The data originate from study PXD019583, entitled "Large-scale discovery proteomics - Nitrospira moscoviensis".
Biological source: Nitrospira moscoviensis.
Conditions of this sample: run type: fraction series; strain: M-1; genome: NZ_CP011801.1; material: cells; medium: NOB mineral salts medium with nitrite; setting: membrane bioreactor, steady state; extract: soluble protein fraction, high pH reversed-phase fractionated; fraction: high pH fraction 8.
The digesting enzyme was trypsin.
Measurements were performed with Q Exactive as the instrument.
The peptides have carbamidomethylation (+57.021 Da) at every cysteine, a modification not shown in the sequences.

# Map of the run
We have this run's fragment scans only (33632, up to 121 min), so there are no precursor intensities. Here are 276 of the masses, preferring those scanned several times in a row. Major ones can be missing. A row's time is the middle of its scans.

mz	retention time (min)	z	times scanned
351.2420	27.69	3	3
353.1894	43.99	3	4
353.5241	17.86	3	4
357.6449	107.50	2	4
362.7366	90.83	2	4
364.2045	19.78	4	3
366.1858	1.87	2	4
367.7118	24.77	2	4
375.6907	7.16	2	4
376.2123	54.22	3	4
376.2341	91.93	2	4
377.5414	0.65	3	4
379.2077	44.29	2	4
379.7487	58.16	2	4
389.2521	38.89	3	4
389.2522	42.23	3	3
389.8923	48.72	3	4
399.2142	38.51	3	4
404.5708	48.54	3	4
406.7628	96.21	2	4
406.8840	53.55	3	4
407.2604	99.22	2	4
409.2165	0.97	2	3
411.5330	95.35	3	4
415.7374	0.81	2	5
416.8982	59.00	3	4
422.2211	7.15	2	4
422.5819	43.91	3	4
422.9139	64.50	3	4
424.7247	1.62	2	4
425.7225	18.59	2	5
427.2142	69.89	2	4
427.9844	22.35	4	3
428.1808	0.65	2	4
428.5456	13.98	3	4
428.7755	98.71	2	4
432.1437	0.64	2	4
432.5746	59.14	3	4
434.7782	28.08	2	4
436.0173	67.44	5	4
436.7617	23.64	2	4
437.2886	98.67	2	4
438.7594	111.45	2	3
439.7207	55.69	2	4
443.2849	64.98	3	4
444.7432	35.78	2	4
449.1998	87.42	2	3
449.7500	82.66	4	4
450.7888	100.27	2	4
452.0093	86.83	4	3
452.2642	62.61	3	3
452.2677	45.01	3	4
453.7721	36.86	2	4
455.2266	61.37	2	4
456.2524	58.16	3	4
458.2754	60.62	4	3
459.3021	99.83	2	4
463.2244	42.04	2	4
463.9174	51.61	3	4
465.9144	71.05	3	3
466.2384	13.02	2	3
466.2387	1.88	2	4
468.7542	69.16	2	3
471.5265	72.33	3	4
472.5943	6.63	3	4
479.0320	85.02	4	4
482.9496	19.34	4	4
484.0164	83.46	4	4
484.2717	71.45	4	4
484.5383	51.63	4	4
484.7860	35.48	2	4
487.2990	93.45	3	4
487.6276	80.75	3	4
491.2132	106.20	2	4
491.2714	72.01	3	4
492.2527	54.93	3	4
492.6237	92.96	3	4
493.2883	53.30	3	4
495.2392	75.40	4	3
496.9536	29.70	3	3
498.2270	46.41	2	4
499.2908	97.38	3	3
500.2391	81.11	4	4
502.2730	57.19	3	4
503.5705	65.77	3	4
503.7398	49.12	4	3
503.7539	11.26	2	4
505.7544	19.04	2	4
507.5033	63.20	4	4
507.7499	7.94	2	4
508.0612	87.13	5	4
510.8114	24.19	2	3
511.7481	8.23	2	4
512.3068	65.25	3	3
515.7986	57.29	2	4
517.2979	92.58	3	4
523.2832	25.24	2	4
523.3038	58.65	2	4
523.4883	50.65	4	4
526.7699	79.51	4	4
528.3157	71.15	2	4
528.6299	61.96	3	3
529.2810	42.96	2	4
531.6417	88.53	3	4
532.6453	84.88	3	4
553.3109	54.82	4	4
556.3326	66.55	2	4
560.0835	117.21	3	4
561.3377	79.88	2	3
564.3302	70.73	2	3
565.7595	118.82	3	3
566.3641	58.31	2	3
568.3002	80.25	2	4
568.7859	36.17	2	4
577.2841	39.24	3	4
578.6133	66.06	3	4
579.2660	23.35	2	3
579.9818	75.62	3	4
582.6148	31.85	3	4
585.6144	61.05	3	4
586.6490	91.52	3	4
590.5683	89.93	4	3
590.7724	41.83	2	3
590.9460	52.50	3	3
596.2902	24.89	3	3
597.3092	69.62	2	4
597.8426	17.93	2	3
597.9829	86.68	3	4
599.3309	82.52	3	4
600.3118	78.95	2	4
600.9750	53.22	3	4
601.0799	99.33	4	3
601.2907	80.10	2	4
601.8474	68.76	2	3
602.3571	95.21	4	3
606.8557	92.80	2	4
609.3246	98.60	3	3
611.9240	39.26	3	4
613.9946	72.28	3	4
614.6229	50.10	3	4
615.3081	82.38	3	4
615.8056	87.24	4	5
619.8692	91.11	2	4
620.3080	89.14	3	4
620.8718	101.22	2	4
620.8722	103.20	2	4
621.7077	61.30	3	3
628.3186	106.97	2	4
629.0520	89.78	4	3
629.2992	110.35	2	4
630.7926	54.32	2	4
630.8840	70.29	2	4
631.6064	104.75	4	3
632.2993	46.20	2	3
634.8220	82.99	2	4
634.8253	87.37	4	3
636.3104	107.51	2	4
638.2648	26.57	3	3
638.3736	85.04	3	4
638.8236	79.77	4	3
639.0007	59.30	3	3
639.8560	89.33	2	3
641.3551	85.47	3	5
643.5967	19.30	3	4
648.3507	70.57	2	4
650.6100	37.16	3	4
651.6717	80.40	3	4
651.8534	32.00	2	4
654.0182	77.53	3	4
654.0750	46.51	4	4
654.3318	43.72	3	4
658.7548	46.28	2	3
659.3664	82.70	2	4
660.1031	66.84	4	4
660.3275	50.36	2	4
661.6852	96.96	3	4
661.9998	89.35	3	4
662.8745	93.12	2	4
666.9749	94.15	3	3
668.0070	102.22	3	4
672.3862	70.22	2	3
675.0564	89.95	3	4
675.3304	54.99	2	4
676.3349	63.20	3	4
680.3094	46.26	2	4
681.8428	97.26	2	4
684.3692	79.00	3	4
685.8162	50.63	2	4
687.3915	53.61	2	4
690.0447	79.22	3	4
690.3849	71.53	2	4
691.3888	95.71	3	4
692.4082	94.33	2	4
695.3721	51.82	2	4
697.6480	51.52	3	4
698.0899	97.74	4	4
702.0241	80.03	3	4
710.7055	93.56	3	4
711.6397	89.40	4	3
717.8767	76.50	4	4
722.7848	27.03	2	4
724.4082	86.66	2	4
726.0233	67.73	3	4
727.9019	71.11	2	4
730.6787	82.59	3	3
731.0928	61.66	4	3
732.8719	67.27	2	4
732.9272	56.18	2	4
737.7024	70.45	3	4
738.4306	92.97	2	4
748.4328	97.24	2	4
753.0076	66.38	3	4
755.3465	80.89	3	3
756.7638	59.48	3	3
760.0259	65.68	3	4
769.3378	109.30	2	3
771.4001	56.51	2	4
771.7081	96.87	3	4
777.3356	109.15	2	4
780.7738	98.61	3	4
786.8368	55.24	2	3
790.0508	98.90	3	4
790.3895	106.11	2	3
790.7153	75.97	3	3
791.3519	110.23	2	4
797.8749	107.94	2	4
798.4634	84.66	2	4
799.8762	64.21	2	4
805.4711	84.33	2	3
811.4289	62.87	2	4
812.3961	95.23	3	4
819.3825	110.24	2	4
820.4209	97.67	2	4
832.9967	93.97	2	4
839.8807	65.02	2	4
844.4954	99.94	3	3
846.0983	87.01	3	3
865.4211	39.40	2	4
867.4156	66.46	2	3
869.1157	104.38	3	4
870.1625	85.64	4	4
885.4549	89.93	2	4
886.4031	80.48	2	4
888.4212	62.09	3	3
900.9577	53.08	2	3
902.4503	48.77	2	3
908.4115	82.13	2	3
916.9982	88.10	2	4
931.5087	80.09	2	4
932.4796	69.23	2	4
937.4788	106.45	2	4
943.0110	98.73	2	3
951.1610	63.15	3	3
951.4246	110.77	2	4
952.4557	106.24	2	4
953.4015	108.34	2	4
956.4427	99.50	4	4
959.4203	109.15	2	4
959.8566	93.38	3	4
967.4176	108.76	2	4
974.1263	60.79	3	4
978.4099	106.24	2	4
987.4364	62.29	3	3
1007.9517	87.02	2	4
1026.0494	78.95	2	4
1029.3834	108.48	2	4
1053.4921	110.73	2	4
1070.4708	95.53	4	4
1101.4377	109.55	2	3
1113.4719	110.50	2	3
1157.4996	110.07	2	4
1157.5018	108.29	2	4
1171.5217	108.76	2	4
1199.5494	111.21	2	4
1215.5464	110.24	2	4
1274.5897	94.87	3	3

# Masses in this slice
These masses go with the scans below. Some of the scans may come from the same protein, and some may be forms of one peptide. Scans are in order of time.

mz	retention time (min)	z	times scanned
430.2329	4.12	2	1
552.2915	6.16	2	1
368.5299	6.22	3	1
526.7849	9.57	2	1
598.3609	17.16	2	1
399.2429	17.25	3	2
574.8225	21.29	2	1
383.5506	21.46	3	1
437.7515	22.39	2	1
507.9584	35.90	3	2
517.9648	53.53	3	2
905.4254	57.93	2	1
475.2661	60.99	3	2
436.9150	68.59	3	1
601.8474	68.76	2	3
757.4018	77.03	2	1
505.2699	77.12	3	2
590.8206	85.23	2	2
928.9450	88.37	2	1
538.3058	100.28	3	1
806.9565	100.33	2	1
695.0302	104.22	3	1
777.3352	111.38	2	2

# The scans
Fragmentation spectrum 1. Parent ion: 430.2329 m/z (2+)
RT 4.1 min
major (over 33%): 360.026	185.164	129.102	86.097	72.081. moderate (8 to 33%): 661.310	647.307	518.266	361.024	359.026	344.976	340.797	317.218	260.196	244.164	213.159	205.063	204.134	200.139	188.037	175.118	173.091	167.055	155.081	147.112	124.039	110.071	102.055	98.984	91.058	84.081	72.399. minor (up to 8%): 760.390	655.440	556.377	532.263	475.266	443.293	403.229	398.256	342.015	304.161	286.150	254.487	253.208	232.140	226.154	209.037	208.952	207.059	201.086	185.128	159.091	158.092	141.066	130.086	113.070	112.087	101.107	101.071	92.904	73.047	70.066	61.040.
Identified fragments:
| m/z | ion |
|---|---|
| 86.097 | immonium L/I |
| 72.081 | immonium V |
| 185.164 | a2 |
| 647.307 | y5 |
| 175.118 | y1 |
| 102.055 | immonium E |
| 213.159 | b2 |
| 518.266 | y4 |
| 158.092 | y1-NH3 |
| 112.087 | immonium R-NH3 |
| 760.390 | y6 |
| 286.150 | y2-NH3 |
| 101.071 | immonium Q |
Hits: {"VIENTQR": "fair"}

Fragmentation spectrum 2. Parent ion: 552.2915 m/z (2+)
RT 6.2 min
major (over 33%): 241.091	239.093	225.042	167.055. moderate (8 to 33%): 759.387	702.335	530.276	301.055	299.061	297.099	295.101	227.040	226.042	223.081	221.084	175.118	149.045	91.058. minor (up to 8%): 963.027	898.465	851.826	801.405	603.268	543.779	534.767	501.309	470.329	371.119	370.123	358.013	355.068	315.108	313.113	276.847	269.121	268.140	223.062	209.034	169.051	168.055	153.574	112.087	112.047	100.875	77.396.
Identified fragments:
| m/z | ion |
|---|---|
| 175.118 | y1 |
| 759.387 | y6 |
| 702.335 | b6 |
| 603.268 | b5 |
| 501.309 | y4 |
| 898.465 | y7-NH3 |
| 543.779 | precursor-NH3++ |
| 112.087 | immonium R-NH3 |
| 801.405 | b7 |
Hits: {"TSREEVVQR": "good"}
Source protein: YcfA family protein (NITMOv2_3350, A0A0K2GGJ1)

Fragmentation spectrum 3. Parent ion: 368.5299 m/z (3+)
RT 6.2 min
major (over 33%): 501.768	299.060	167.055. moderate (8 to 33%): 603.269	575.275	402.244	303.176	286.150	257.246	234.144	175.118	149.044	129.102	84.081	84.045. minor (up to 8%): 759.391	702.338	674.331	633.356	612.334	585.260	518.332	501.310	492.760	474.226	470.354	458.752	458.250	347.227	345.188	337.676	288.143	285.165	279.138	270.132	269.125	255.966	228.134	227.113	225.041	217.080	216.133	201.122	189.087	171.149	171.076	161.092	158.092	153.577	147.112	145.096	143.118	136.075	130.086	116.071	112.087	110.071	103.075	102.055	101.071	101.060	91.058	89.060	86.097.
Same neutral mass as scan 2, at another charge and at about the same time. The peaks in common include scan 2's b5, b6, y1, y4 and y6.
Identified fragments:
| m/z | ion |
|---|---|
| 501.768 | y8++ |
| 402.244 | y3 |
| 603.269 | b5 |
| 303.176 | y2 |
| 175.118 | y1 |
| 84.045 | immonium E-H2O |
| 286.150 | y2-NH3 |
| 575.275 | a5 |
| 492.760 | y8-H2O++ |
| 501.310 | y4 |
| 474.226 | b4 |
| 171.076 | b2-H2O |
| 189.087 | b2 |
| 158.092 | y1-NH3 |
| 101.071 | immonium Q |
| 585.260 | b5-H2O |
| 345.188 | b3 |
| 759.391 | y6 |
| 102.055 | immonium E |
| 458.250 | y7++ |
| 112.087 | immonium R-NH3 |
| 285.165 | y2-H2O |
| 161.092 | a2 |
| 702.338 | b6 |
Hits: {"TSREEVVQR": "firm"}
Source protein: YcfA family protein (NITMOv2_3350, A0A0K2GGJ1)

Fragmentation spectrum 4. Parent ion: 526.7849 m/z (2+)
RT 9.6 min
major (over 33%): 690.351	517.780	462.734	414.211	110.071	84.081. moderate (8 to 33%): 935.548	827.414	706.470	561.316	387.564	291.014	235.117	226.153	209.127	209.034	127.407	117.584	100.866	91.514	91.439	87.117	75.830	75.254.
Identified fragments:
| m/z | ion |
|---|---|
| 414.211 | y7++ |
| 110.071 | immonium H |
| 690.351 | y6 |
| 84.081 | immonium K-NH3 |
| 462.734 | y8++ |
| 517.780 | precursor-H2O++ |
| 209.127 | b2-NH3 |
| 827.414 | y7 |
| 561.316 | y5 |
| 226.153 | b2 |
| 235.117 | internal PH |
Hits: {"KPHEAAMLR": "firm"}
Source protein: DNA gyrase subunit B (gyrB, A0A0K2G792)

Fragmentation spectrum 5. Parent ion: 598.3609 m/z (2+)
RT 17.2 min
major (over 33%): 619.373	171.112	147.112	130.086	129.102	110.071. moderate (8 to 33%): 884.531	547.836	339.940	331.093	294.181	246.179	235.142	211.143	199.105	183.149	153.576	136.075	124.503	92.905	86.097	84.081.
Identified fragments:
| m/z | ion |
|---|---|
| 147.112 | y1 |
| 110.071 | immonium H |
| 619.373 | y5 |
| 130.086 | y1-NH3 |
| 129.102 | y1-H2O |
| 171.112 | a2 |
| 547.836 | y9++ |
| 199.105 | b2 |
| 86.097 | immonium L/I |
| 84.081 | immonium K-NH3 |
| 136.075 | immonium Y |
| 211.143 | internal PL |
| 294.181 | b3-H2O |
| 884.531 | y7 |
| 246.179 | y2 |
| 183.149 | internal PL-CO |
Hits: {"TPLHKPIYVK": "firm"}
Source protein: DNA gyrase subunit B (gyrB, A0A0K2G792)

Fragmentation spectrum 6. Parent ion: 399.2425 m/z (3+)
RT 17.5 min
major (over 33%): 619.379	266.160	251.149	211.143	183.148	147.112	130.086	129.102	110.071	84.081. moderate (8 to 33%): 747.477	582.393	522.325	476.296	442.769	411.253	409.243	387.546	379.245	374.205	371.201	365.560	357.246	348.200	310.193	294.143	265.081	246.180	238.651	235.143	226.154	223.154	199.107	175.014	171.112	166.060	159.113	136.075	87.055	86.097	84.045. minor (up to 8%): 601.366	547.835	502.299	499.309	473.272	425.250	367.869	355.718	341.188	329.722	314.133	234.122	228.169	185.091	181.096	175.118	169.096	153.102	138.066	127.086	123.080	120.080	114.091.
Same neutral mass as scan 5, in a different charge state and at about the same time. The peaks in common include scan 5's b2, y1, y2, y5 and y9++.
Identified fragments:
| m/z | ion |
|---|---|
| 129.102 | y1-H2O |
| 84.081 | immonium K-NH3 |
| 110.071 | immonium H |
| 147.112 | y1 |
| 130.086 | y1-NH3 |
| 619.379 | y5 |
| 136.075 | immonium Y |
| 374.205 | internal PIY |
| 442.769 | y7++ |
| 409.243 | y3 |
| 86.097 | immonium L/I |
| 171.112 | a2 |
| 365.560 | y9+++ |
| 310.193 | y5++ |
| 747.477 | y6 |
| 246.180 | y2 |
| 476.296 | internal PLHK |
| 348.200 | internal PLH |
| 379.245 | internal LHK |
| 199.107 | b2 |
| 522.325 | y4 |
| 228.169 | y2-H2O |
| 499.309 | y8++ |
| 547.835 | y9++ |
| 502.299 | internal KPIY |
| 473.272 | internal PIYV |
| 181.096 | b2-H2O |
Hits: {"TPLHKPIYVK": "firm"}
Source protein: DNA gyrase subunit B (gyrB, A0A0K2G792)

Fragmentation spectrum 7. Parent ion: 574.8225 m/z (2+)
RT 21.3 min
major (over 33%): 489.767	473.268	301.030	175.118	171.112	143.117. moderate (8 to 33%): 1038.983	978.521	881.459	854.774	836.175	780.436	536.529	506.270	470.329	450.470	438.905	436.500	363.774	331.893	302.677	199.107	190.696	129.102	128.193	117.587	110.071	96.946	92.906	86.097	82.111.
Identified fragments:
| m/z | ion |
|---|---|
| 143.117 | a2 |
| 473.268 | y4 |
| 171.112 | b2 |
| 489.767 | y9++ |
| 129.102 | y1-H2O |
| 506.270 | internal PTGLH |
| 978.521 | y9 |
| 780.436 | y7 |
| 86.097 | immonium L/I |
| 110.071 | immonium H |
Hits: {"GIPTGLHPTQK": "good"}
Source protein: DNA gyrase subunit B (gyrB, A0A0K2G792)

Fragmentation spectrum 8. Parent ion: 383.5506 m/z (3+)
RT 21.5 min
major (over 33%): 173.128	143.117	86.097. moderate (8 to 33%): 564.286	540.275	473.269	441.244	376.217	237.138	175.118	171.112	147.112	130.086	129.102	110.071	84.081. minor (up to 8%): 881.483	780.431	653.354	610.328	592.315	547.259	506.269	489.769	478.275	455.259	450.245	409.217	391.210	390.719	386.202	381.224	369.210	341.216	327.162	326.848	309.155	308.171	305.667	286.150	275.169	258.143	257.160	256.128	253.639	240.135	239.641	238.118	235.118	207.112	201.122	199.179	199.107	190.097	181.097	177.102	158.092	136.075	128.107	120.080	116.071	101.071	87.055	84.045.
Same neutral mass as scan 7, in a different charge state and at about the same time. Recurring here: scan 7's b2, y4, y7 and y9++.
Identified fragments:
| m/z | ion |
|---|---|
| 143.117 | a2 |
| 86.097 | immonium L/I |
| 110.071 | immonium H |
| 473.269 | y4 |
| 171.112 | b2 |
| 129.102 | y1-H2O |
| 84.081 | immonium K-NH3 |
| 441.244 | y8++ |
| 147.112 | y1 |
| 237.138 | y4++ |
| 130.086 | y1-NH3 |
| 376.217 | y3 |
| 341.216 | a4 |
| 199.107 | internal PT |
| 881.483 | y8 |
| 258.143 | y2-NH3 |
| 409.217 | internal TGLH |
| 256.128 | internal PTG |
| 506.269 | internal PTGLH |
| 308.171 | internal GLH |
| 84.045 | immonium Q-NH3 |
| 780.431 | y7 |
| 235.118 | internal HP |
| 455.259 | y4-H2O |
| 101.071 | immonium Q |
| 305.667 | y5++ |
| 275.169 | y2 |
| 326.848 | y9+++ |
| 257.160 | y2-H2O |
| 309.155 | internal PTQ-H2O |
| 238.118 | internal PTG-H2O |
| 390.719 | y7++ |
| 592.315 | y5-H2O |
| 610.328 | y5 |
| 369.210 | b4 |
| 181.097 | internal PT-H2O |
| 489.769 | y9++ |
| 327.162 | internal PTQ |
Hits: {"GIPTGLHPTQK": "firm"}
Source protein: DNA gyrase subunit B (gyrB, A0A0K2G792)

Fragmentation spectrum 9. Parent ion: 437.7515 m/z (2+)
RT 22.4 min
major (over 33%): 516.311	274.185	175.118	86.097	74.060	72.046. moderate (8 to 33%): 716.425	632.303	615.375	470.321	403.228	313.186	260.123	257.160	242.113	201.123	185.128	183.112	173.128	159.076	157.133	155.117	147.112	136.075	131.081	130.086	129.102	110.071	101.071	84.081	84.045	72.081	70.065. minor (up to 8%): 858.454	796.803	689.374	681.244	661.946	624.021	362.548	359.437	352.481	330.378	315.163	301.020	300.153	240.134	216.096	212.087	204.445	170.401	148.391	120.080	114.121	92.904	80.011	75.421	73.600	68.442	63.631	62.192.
Identified fragments:
| m/z | ion |
|---|---|
| 86.097 | immonium L/I |
| 516.311 | y4 |
| 74.060 | a1 |
| 274.185 | y2 |
| 175.118 | y1 |
| 72.081 | immonium V |
| 159.076 | b2 |
| 84.045 | immonium E-H2O |
| 173.128 | internal TV-CO |
| 403.228 | y3 |
| 242.113 | b3-H2O |
| 131.081 | a2 |
| 615.375 | y5 |
| 260.123 | b3 |
| 201.123 | internal TV |
| 183.112 | internal TV-H2O |
| 257.160 | y2-NH3 |
| 716.425 | y6 |
Hits: {"TGTVIEVR": "firm"}
Source protein: Aklaviketone reductase (NITMOv2_2254, A0A0K2GCI7)

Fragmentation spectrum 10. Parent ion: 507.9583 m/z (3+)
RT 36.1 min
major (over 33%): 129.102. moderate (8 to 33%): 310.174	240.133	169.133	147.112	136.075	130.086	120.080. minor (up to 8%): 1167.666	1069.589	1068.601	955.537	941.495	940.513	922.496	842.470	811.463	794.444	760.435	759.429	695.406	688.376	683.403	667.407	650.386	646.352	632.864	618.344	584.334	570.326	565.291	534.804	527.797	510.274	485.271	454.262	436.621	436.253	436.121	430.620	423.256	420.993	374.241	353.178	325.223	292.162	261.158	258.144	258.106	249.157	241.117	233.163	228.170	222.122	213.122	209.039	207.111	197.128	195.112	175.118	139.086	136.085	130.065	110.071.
Identified fragments:
| m/z | ion |
|---|---|
| 129.102 | y1-H2O |
| 136.075 | immonium Y |
| 169.133 | internal PV-CO |
| 147.112 | y1 |
| 130.086 | y1-NH3 |
| 310.174 | y2 |
| 240.133 | b2-H2O |
| 120.080 | immonium F |
| 261.158 | internal IF |
| 1068.601 | y8 |
| 940.513 | y7 |
| 570.326 | y4 |
| 197.128 | internal PV |
| 241.117 | b2-NH3 |
| 632.864 | y10++ |
| 534.804 | y8++ |
| 258.144 | b2 |
| 454.262 | b4 |
| 423.256 | y3 |
| 688.376 | b11++ |
| 683.403 | y5 |
| 436.253 | b4-H2O |
| 325.223 | internal PVK |
| 292.162 | y2-H2O |
| 794.444 | y6-NH3 |
| 233.163 | internal IF-CO |
| 228.170 | internal VK |
| 695.406 | internal PVKEQI |
| 922.496 | y7-H2O |
| 811.463 | y6 |
| 485.271 | internal VKEQ |
| 1167.666 | y9 |
| 374.241 | internal IFL |
| 258.106 | internal EQ |
| 584.334 | y9++ |
Hits: {"KEPVKEQIFLYK": "firm"}
Source protein: DNA gyrase subunit B (gyrB, A0A0K2G792)

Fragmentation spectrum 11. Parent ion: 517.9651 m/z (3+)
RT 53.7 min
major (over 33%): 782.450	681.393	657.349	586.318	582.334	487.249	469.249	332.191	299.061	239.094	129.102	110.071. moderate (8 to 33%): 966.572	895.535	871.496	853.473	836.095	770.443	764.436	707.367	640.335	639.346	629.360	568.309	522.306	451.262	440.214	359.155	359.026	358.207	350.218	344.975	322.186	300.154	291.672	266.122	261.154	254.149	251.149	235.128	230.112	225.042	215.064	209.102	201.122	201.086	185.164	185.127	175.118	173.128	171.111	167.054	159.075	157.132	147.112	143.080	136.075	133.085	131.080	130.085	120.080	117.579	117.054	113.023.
Identified fragments:
| m/z | ion |
|---|---|
| 129.102 | y1-H2O |
| 469.249 | y5 |
| 582.334 | y6 |
| 782.450 | y8 |
| 657.349 | b7 |
| 332.191 | y4 |
| 110.071 | immonium H |
| 586.318 | b6 |
| 681.393 | y7 |
| 487.249 | b5 |
| 209.102 | internal HA |
| 173.128 | internal TV-CO |
| 201.086 | internal AE |
| 895.535 | y9 |
| 261.154 | y3 |
| 359.155 | internal SAAE |
| 157.132 | internal AL-CO |
| 147.112 | y1 |
| 966.572 | y10 |
| 251.149 | internal LH |
| 770.443 | b8 |
| 201.122 | internal TV |
| 300.154 | internal AEV |
| 230.112 | internal SAA |
| 159.075 | internal SA |
| 185.127 | internal AL |
| 322.186 | internal LHA |
| 130.085 | y1-NH3 |
| 350.218 | internal VLH |
| 131.080 | y3++ |
| 639.346 | b7-H2O |
| 451.262 | internal TVLH |
| 266.122 | internal HAG |
| 629.360 | a7 |
| 235.128 | y5++ |
| 568.309 | b6-H2O |
| 143.080 | internal AA |
| 853.473 | b9-H2O |
| 764.436 | y8-H2O |
| 640.335 | b7-NH3 |
| 871.496 | b9 |
| 171.111 | internal VA |
| 358.207 | b4 |
| 291.672 | y6++ |
Hits: {"KSAAEVALTVLHAGGK": "firm"}
Source protein: DNA gyrase subunit B (gyrB, A0A0K2G792)

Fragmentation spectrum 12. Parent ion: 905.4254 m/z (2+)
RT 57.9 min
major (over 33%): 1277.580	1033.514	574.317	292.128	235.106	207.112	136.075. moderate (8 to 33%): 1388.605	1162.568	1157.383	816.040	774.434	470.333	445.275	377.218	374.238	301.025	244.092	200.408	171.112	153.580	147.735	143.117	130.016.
Identified fragments:
| m/z | ion |
|---|---|
| 292.128 | b3 |
| 207.112 | a2 |
| 235.106 | b2 |
| 1033.514 | y10 |
| 574.317 | y5 |
| 1277.580 | y12 |
| 136.075 | immonium Y |
| 445.275 | y4 |
| 143.117 | internal GL-CO |
| 374.238 | y3 |
| 244.092 | internal QD |
| 774.434 | y7 |
| 1388.605 | y13-NH3 |
| 171.112 | internal GL |
Hits: {"AYGLQDEGSDTVEANLK": "firm"}
Source protein: Riboflavin biosynthesis protein RibBA (ribBA, A0A0K2G9V5)

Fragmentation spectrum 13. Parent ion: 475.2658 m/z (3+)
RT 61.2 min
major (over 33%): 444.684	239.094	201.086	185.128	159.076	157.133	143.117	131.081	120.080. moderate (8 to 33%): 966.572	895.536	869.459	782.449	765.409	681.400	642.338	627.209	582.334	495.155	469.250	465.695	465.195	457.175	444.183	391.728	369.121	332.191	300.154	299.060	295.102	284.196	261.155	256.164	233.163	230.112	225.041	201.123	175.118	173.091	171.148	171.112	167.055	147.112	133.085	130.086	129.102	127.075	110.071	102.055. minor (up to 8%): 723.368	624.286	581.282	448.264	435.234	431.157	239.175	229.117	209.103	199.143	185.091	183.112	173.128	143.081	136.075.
Relative to scan 11, this peptide measures about 128.10 Da lighter. Shared peaks include that scan's y3++, y4, y5, y6, y7, y8, y9 and y10. Shifted by that mass: that scan's b4 to 230.112 (b3 here), b8 to 642.338 (b7 here).
Identified fragments:
| m/z | ion |
|---|---|
| 131.081 | y3++ |
| 159.076 | b2 |
| 782.449 | y8 |
| 469.250 | y5 |
| 582.334 | y6 |
| 300.154 | internal AEV |
| 230.112 | b3 |
| 332.191 | y4 |
| 681.400 | y7 |
| 147.112 | y1 |
| 110.071 | immonium H |
| 966.572 | y10 |
| 895.536 | y9 |
| 261.155 | y3 |
| 102.055 | immonium E |
| 129.102 | y1-H2O |
| 130.086 | y1-NH3 |
| 642.338 | b7 |
| 284.196 | internal VAL |
| 391.728 | y8++ |
Hits: {"SAAEVALTVLHAGGK": "firm"}
Source protein: DNA gyrase subunit B (gyrB, A0A0K2G792)

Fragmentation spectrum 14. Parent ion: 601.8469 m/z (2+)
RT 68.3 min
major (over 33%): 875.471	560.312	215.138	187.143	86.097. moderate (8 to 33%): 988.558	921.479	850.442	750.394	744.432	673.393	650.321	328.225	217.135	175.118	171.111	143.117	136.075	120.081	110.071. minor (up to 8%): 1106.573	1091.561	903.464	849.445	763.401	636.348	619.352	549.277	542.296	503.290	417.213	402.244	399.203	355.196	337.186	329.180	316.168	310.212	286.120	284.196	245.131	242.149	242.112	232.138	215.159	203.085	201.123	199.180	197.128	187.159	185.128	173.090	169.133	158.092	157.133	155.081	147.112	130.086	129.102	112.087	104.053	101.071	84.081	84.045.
Identified fragments:
| m/z | ion |
|---|---|
| 86.097 | immonium L/I |
| 215.138 | b2 |
| 187.143 | a2 |
| 875.471 | y9 |
| 560.312 | y6 |
| 744.432 | y8 |
| 673.393 | y7 |
| 988.558 | y10 |
| 175.118 | y1 |
| 328.225 | b3 |
| 217.135 | internal IM-CO |
| 143.117 | internal LG-CO |
| 171.111 | internal LG |
| 245.131 | internal IM |
| 316.168 | internal IMA |
| 158.092 | y1-NH3 |
| 329.180 | internal LGTG |
| 104.053 | immonium M |
| 157.133 | internal AL-CO |
| 242.149 | internal ALG |
| 402.244 | y4 |
| 310.212 | b3-H2O |
| 232.138 | y2 |
| 503.290 | y5 |
| 185.128 | internal AL |
| 112.087 | immonium R-NH3 |
| 542.296 | y6-H2O |
| 203.085 | internal MA |
| 197.128 | b2-H2O |
Hits: {"TLIMALGTGIGR": "firm"}
Source protein: DNA gyrase subunit B (gyrB, A0A0K2G792)

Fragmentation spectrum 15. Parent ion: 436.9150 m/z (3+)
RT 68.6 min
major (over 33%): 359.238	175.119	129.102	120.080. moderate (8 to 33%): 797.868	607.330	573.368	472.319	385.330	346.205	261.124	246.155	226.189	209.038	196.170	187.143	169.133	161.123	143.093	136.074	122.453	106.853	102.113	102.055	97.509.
Identified fragments:
| m/z | ion |
|---|---|
| 120.080 | immonium F |
| 175.119 | y1 |
| 359.238 | y3 |
| 573.368 | y5 |
| 246.155 | y2 |
| 472.319 | y4 |
| 102.055 | immonium E |
| 607.330 | b5 |
Hits: {"KMISFETLLAR": "firm"}
Source protein: DNA gyrase subunit B (gyrB, A0A0K2G792)

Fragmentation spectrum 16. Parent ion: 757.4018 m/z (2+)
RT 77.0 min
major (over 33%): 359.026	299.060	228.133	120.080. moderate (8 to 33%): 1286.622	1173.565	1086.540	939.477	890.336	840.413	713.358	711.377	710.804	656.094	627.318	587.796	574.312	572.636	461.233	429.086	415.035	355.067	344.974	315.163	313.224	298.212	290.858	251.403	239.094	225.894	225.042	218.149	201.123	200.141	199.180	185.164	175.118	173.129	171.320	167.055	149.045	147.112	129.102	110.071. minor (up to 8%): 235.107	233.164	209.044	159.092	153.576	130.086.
Identified fragments:
| m/z | ion |
|---|---|
| 228.133 | b3 |
| 120.080 | immonium F |
| 1173.565 | y10 |
| 110.071 | immonium H |
| 218.149 | y2 |
| 939.477 | y8 |
| 840.413 | y7 |
| 574.312 | y5 |
| 461.233 | y4 |
| 711.377 | y6 |
| 1086.540 | y9 |
| 200.141 | a3 |
| 129.102 | y1-H2O |
| 201.123 | y2-NH3 |
| 147.112 | y1 |
| 130.086 | y1-NH3 |
Hits: {"GGIISFVEHLNEAK": "firm"}
Source protein: DNA gyrase subunit B (gyrB, A0A0K2G792)

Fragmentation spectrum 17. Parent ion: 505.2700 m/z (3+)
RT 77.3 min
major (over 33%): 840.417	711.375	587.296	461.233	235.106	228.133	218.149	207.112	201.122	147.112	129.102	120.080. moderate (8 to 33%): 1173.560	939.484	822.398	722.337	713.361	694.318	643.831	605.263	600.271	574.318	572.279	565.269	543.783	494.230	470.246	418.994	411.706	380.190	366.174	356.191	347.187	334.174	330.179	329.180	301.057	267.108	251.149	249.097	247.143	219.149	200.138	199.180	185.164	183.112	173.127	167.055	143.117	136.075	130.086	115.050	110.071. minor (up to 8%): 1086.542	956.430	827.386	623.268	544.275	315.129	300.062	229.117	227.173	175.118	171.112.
The same neutral mass as scan 16, at another charge and at about the same time. Shared peaks include that scan's b3, y1, y2, y4, y5, y6, y7 and y8.
Identified fragments:
| m/z | ion |
|---|---|
| 120.080 | immonium F |
| 207.112 | internal SF-CO |
| 228.133 | b3 |
| 235.106 | internal SF |
| 218.149 | y2 |
| 840.417 | y7 |
| 711.375 | y6 |
| 147.112 | y1 |
| 129.102 | y1-H2O |
| 587.296 | y10++ |
| 461.233 | y4 |
| 201.122 | y2-NH3 |
| 219.149 | internal FV-CO |
| 939.484 | y8 |
| 574.318 | y5 |
| 130.086 | y1-NH3 |
| 110.071 | immonium H |
| 200.138 | a3 |
| 470.246 | y8++ |
| 199.180 | internal II-CO |
| 143.117 | internal GI-CO |
| 543.783 | y9++ |
| 115.050 | b2 |
| 356.191 | y6++ |
| 334.174 | internal SFV |
| 251.149 | internal HL |
| 329.180 | y3-H2O |
| 494.230 | internal EHLN |
| 247.143 | internal FV |
| 347.187 | y3 |
| 366.174 | internal VEH |
| 249.097 | internal EH-H2O |
| 267.108 | internal EH |
| 380.190 | internal EHL |
| 643.831 | y11++ |
| 411.706 | y7-H2O++ |
| 315.129 | internal NEA |
| 229.117 | internal VE |
| 227.173 | internal II |
| 171.112 | internal GI |
Hits: {"GGIISFVEHLNEAK": "firm"}
Source protein: DNA gyrase subunit B (gyrB, A0A0K2G792)

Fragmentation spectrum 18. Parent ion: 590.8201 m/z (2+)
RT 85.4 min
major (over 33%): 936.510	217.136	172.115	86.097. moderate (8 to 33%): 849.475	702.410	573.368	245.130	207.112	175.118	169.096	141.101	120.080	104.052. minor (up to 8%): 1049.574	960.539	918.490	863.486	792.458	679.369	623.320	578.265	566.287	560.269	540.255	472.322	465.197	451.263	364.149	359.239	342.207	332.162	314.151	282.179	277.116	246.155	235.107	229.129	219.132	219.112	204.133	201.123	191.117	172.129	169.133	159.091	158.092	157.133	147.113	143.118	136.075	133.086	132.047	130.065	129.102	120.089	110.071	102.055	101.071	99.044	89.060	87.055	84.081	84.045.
Relative to scan 15, this peptide measures about 128.10 Da lighter. Recurring here: that scan's y1, y2, y3, y4 and y5.
Identified fragments:
| m/z | ion |
|---|---|
| 217.136 | a2 |
| 936.510 | y8 |
| 86.097 | immonium L/I |
| 104.052 | immonium M |
| 120.080 | immonium F |
| 175.118 | y1 |
| 245.130 | b2 |
| 573.368 | y5 |
| 702.410 | y6 |
| 207.112 | internal SF-CO |
| 849.475 | y7 |
| 235.107 | internal SF |
| 359.239 | y3 |
| 246.155 | y2 |
| 332.162 | b3 |
| 472.322 | y4 |
| 201.123 | internal IS |
| 158.092 | y1-NH3 |
| 314.151 | b3-H2O |
| 465.197 | internal SFET |
| 229.129 | y2-NH3 |
| 277.116 | internal FE |
| 84.045 | immonium E-H2O |
| 102.055 | immonium E |
| 364.149 | internal SFE |
Hits: {"MISFETLLAR": "firm"}
Source protein: DNA gyrase subunit B (gyrB, A0A0K2G792)

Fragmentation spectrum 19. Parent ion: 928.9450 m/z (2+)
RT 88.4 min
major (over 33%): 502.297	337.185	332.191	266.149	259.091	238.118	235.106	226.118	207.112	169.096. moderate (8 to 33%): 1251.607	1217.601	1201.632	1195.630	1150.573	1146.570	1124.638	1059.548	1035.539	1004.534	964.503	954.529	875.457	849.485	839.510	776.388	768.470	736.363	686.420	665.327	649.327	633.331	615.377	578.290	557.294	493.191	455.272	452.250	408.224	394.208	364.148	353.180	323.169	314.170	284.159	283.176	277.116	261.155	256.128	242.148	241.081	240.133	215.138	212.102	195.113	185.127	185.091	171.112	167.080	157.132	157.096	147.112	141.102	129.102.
Identified fragments:
| m/z | ion |
|---|---|
| 207.112 | a2 |
| 235.106 | b2 |
| 502.297 | y5 |
| 332.191 | y3 |
| 364.148 | b3 |
| 129.102 | y1-H2O |
| 615.377 | y6 |
| 261.155 | y2 |
| 1251.607 | y12 |
| 493.191 | b4 |
| 1150.573 | y11 |
| 1035.539 | y10 |
| 849.485 | y8 |
| 686.420 | y7 |
| 964.503 | y9 |
| 242.148 | internal ALG |
| 147.112 | y1 |
Hits: {"SFEELTDADYALGLANK": "firm"}
Source protein: Aklaviketone reductase (NITMOv2_2254, A0A0K2GCI7)

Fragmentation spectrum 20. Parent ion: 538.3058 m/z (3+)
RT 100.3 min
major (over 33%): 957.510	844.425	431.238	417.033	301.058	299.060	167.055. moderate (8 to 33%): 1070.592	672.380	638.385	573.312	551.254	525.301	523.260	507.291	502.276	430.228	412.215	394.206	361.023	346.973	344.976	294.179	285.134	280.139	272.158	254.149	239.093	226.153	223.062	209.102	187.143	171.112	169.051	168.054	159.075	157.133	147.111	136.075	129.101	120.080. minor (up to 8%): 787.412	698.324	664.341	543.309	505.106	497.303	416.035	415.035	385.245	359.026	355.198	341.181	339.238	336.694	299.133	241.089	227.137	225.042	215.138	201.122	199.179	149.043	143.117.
Identified fragments:
| m/z | ion |
|---|---|
| 844.425 | y8 |
| 957.510 | y9 |
| 431.238 | y3 |
| 272.158 | b3 |
| 525.301 | b6-H2O |
| 254.149 | b3-H2O |
| 573.312 | y5 |
| 120.080 | immonium F |
| 394.206 | y7++ |
| 171.112 | b2 |
| 502.276 | y4 |
| 638.385 | b7-H2O |
| 672.380 | y6 |
| 294.179 | y2 |
| 280.139 | internal AAH |
| 1070.592 | y10 |
| 147.111 | y1 |
| 129.101 | y1-H2O |
| 787.412 | y7 |
| 143.117 | a2 |
| 543.309 | b6 |
| 336.694 | y6++ |
| 385.245 | b4 |
Hits: {"IGTLSAILGDVAAHFK": "firm"}
Source protein: YcfA family protein (NITMOv2_3350, A0A0K2GGJ1)

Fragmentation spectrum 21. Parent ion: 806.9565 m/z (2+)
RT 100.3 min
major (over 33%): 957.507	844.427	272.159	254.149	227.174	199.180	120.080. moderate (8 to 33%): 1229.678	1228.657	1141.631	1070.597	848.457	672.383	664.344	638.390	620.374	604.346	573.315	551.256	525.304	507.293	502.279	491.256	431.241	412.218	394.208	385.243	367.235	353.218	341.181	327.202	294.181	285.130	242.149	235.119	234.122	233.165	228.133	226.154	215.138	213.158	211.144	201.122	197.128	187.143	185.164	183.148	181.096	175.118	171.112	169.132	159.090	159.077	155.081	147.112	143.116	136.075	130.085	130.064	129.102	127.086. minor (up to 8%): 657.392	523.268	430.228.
The same neutral mass as scan 20, in a different charge state and at about the same time. The peaks in common include that scan's y2, y3, y4, y5, y6, y8, y9 and y10.
Identified fragments:
| m/z | ion |
|---|---|
| 120.080 | immonium F |
| 254.149 | b3-H2O |
| 199.180 | internal IL-CO |
| 227.174 | internal IL |
| 844.427 | y8 |
| 272.159 | b3 |
| 957.507 | y9 |
| 129.102 | y1-H2O |
| 294.181 | y2 |
| 431.241 | y3 |
| 1070.597 | y10 |
| 147.112 | y1 |
| 1228.657 | y12 |
| 525.304 | b6-H2O |
| 171.112 | b2 |
| 1141.631 | y11 |
| 201.122 | internal LS |
| 502.279 | y4 |
| 130.085 | y1-NH3 |
| 242.149 | internal VAA |
| 187.143 | internal TL-CO |
| 573.315 | y5 |
| 197.128 | internal TL-H2O |
| 215.138 | internal TL |
| 367.235 | b4-H2O |
| 638.390 | b7-H2O |
| 143.116 | a2 |
| 159.077 | internal GT |
| 385.243 | b4 |
| 672.383 | y6 |
Hits: {"IGTLSAILGDVAAHFK": "firm"}
Source protein: YcfA family protein (NITMOv2_3350, A0A0K2GGJ1)

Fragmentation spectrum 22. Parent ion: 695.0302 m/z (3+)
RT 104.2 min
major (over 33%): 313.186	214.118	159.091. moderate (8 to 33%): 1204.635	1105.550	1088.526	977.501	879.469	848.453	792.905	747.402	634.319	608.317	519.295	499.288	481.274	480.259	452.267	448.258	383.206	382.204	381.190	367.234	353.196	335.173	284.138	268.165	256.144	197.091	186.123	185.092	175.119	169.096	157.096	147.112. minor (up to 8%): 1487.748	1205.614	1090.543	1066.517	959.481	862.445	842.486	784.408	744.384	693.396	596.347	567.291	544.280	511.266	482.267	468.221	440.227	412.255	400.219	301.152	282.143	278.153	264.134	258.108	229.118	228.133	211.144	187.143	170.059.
Identified fragments:
| m/z | ion |
|---|---|
| 214.118 | b2 |
| 313.186 | b3 |
| 159.091 | immonium W |
| 335.173 | y3 |
| 792.905 | y14++ |
| 381.190 | internal PPW |
| 519.295 | y5 |
| 977.501 | y9 |
| 480.259 | internal PPWV |
| 848.453 | y8 |
| 634.319 | y6 |
| 284.138 | internal PW |
| 448.258 | y4 |
| 147.112 | y1 |
| 747.402 | y7 |
| 1105.550 | y10 |
| 1088.526 | y10-NH3 |
| 186.123 | a2 |
| 197.091 | b2-NH3 |
| 879.469 | b8 |
| 157.096 | internal SP-CO |
| 1204.635 | y11 |
| 256.144 | internal PW-CO |
| 383.206 | internal PWV |
| 608.317 | internal PPWVQ |
| 185.092 | internal SP |
| 481.274 | b5-H2O |
| 499.288 | b5 |
| 959.481 | y9-H2O |
| 400.219 | internal NVVS |
| 1487.748 | y13 |
| 544.280 | y10-H2O++ |
| 228.133 | internal VQ |
| 278.153 | y2 |
| 862.445 | b8-NH3 |
| 258.108 | internal QE |
| 282.143 | internal SPP |
| 596.347 | b6 |
| 468.221 | internal SPPW |
| 412.255 | b4 |
| 264.134 | internal SPP-H2O |
| 511.266 | internal PWVQ |
| 229.118 | internal LD |
| 744.384 | y13++ |
| 693.396 | b7 |
| 482.267 | b5-NH3 |
Hits: {"VNVVSPPWVQETLDALGMK": "firm"}
Source protein: Aklaviketone reductase (NITMOv2_2254, A0A0K2GCI7)

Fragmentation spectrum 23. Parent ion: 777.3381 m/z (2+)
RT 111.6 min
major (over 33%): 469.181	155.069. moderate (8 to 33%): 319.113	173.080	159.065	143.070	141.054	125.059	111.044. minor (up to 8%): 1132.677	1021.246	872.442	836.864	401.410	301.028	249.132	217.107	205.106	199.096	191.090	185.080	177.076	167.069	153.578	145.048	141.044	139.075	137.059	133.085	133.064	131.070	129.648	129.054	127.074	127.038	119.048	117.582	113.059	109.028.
Identified fragments: none made
Hits: unknown

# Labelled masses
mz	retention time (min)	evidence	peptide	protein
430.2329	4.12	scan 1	VIENTQR (uncertain)	-
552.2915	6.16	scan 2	TSREEVVQR	YcfA family protein (A0A0K2GGJ1)
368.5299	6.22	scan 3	TSREEVVQR	YcfA family protein (A0A0K2GGJ1)
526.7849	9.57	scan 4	KPHEAAMLR	gyrB
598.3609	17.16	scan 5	TPLHKPIYVK	gyrB
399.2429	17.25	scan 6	TPLHKPIYVK	gyrB
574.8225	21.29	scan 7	GIPTGLHPTQK	gyrB
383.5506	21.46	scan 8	GIPTGLHPTQK	gyrB
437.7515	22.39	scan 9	TGTVIEVR	Aklaviketone reductase (A0A0K2GCI7)
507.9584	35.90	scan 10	KEPVKEQIFLYK	gyrB
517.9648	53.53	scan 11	KSAAEVALTVLHAGGK	gyrB
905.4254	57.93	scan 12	AYGLQDEGSDTVEANLK	ribBA
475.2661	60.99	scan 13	SAAEVALTVLHAGGK	gyrB
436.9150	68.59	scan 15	KMISFETLLAR	gyrB
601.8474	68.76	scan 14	TLIMALGTGIGR	gyrB
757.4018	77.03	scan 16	GGIISFVEHLNEAK	gyrB
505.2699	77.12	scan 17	GGIISFVEHLNEAK	gyrB
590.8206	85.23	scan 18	MISFETLLAR	gyrB
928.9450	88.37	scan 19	SFEELTDADYALGLANK	Aklaviketone reductase (A0A0K2GCI7)
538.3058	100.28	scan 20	IGTLSAILGDVAAHFK	YcfA family protein (A0A0K2GGJ1)
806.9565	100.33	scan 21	IGTLSAILGDVAAHFK	YcfA family protein (A0A0K2GGJ1)
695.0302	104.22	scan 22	VNVVSPPWVQETLDALGMK	Aklaviketone reductase (A0A0K2GCI7)
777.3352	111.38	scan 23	not assigned	-

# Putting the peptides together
- Scans 2, 3, 20 and 21: 2 peptides of YcfA family protein (NITMOv2_3350, A0A0K2GGJ1). These scans cover residues 53-77 of its 80 residues.
- Scans 4, 5, 6, 7, 8, 10, 11, 13, 14, 15, 16, 17 and 18: 10 peptides of DNA gyrase subunit B (gyrB, A0A0K2G792). These scans cover residues 86-112, 218-253, 477-488, 604-614 and 618-626 of its 822 residues.
- Scans 9, 19 and 22: 3 peptides of Aklaviketone reductase (NITMOv2_2254, A0A0K2GCI7). These scans cover residues 70-86, 149-167 and 190-197 of its 200 residues.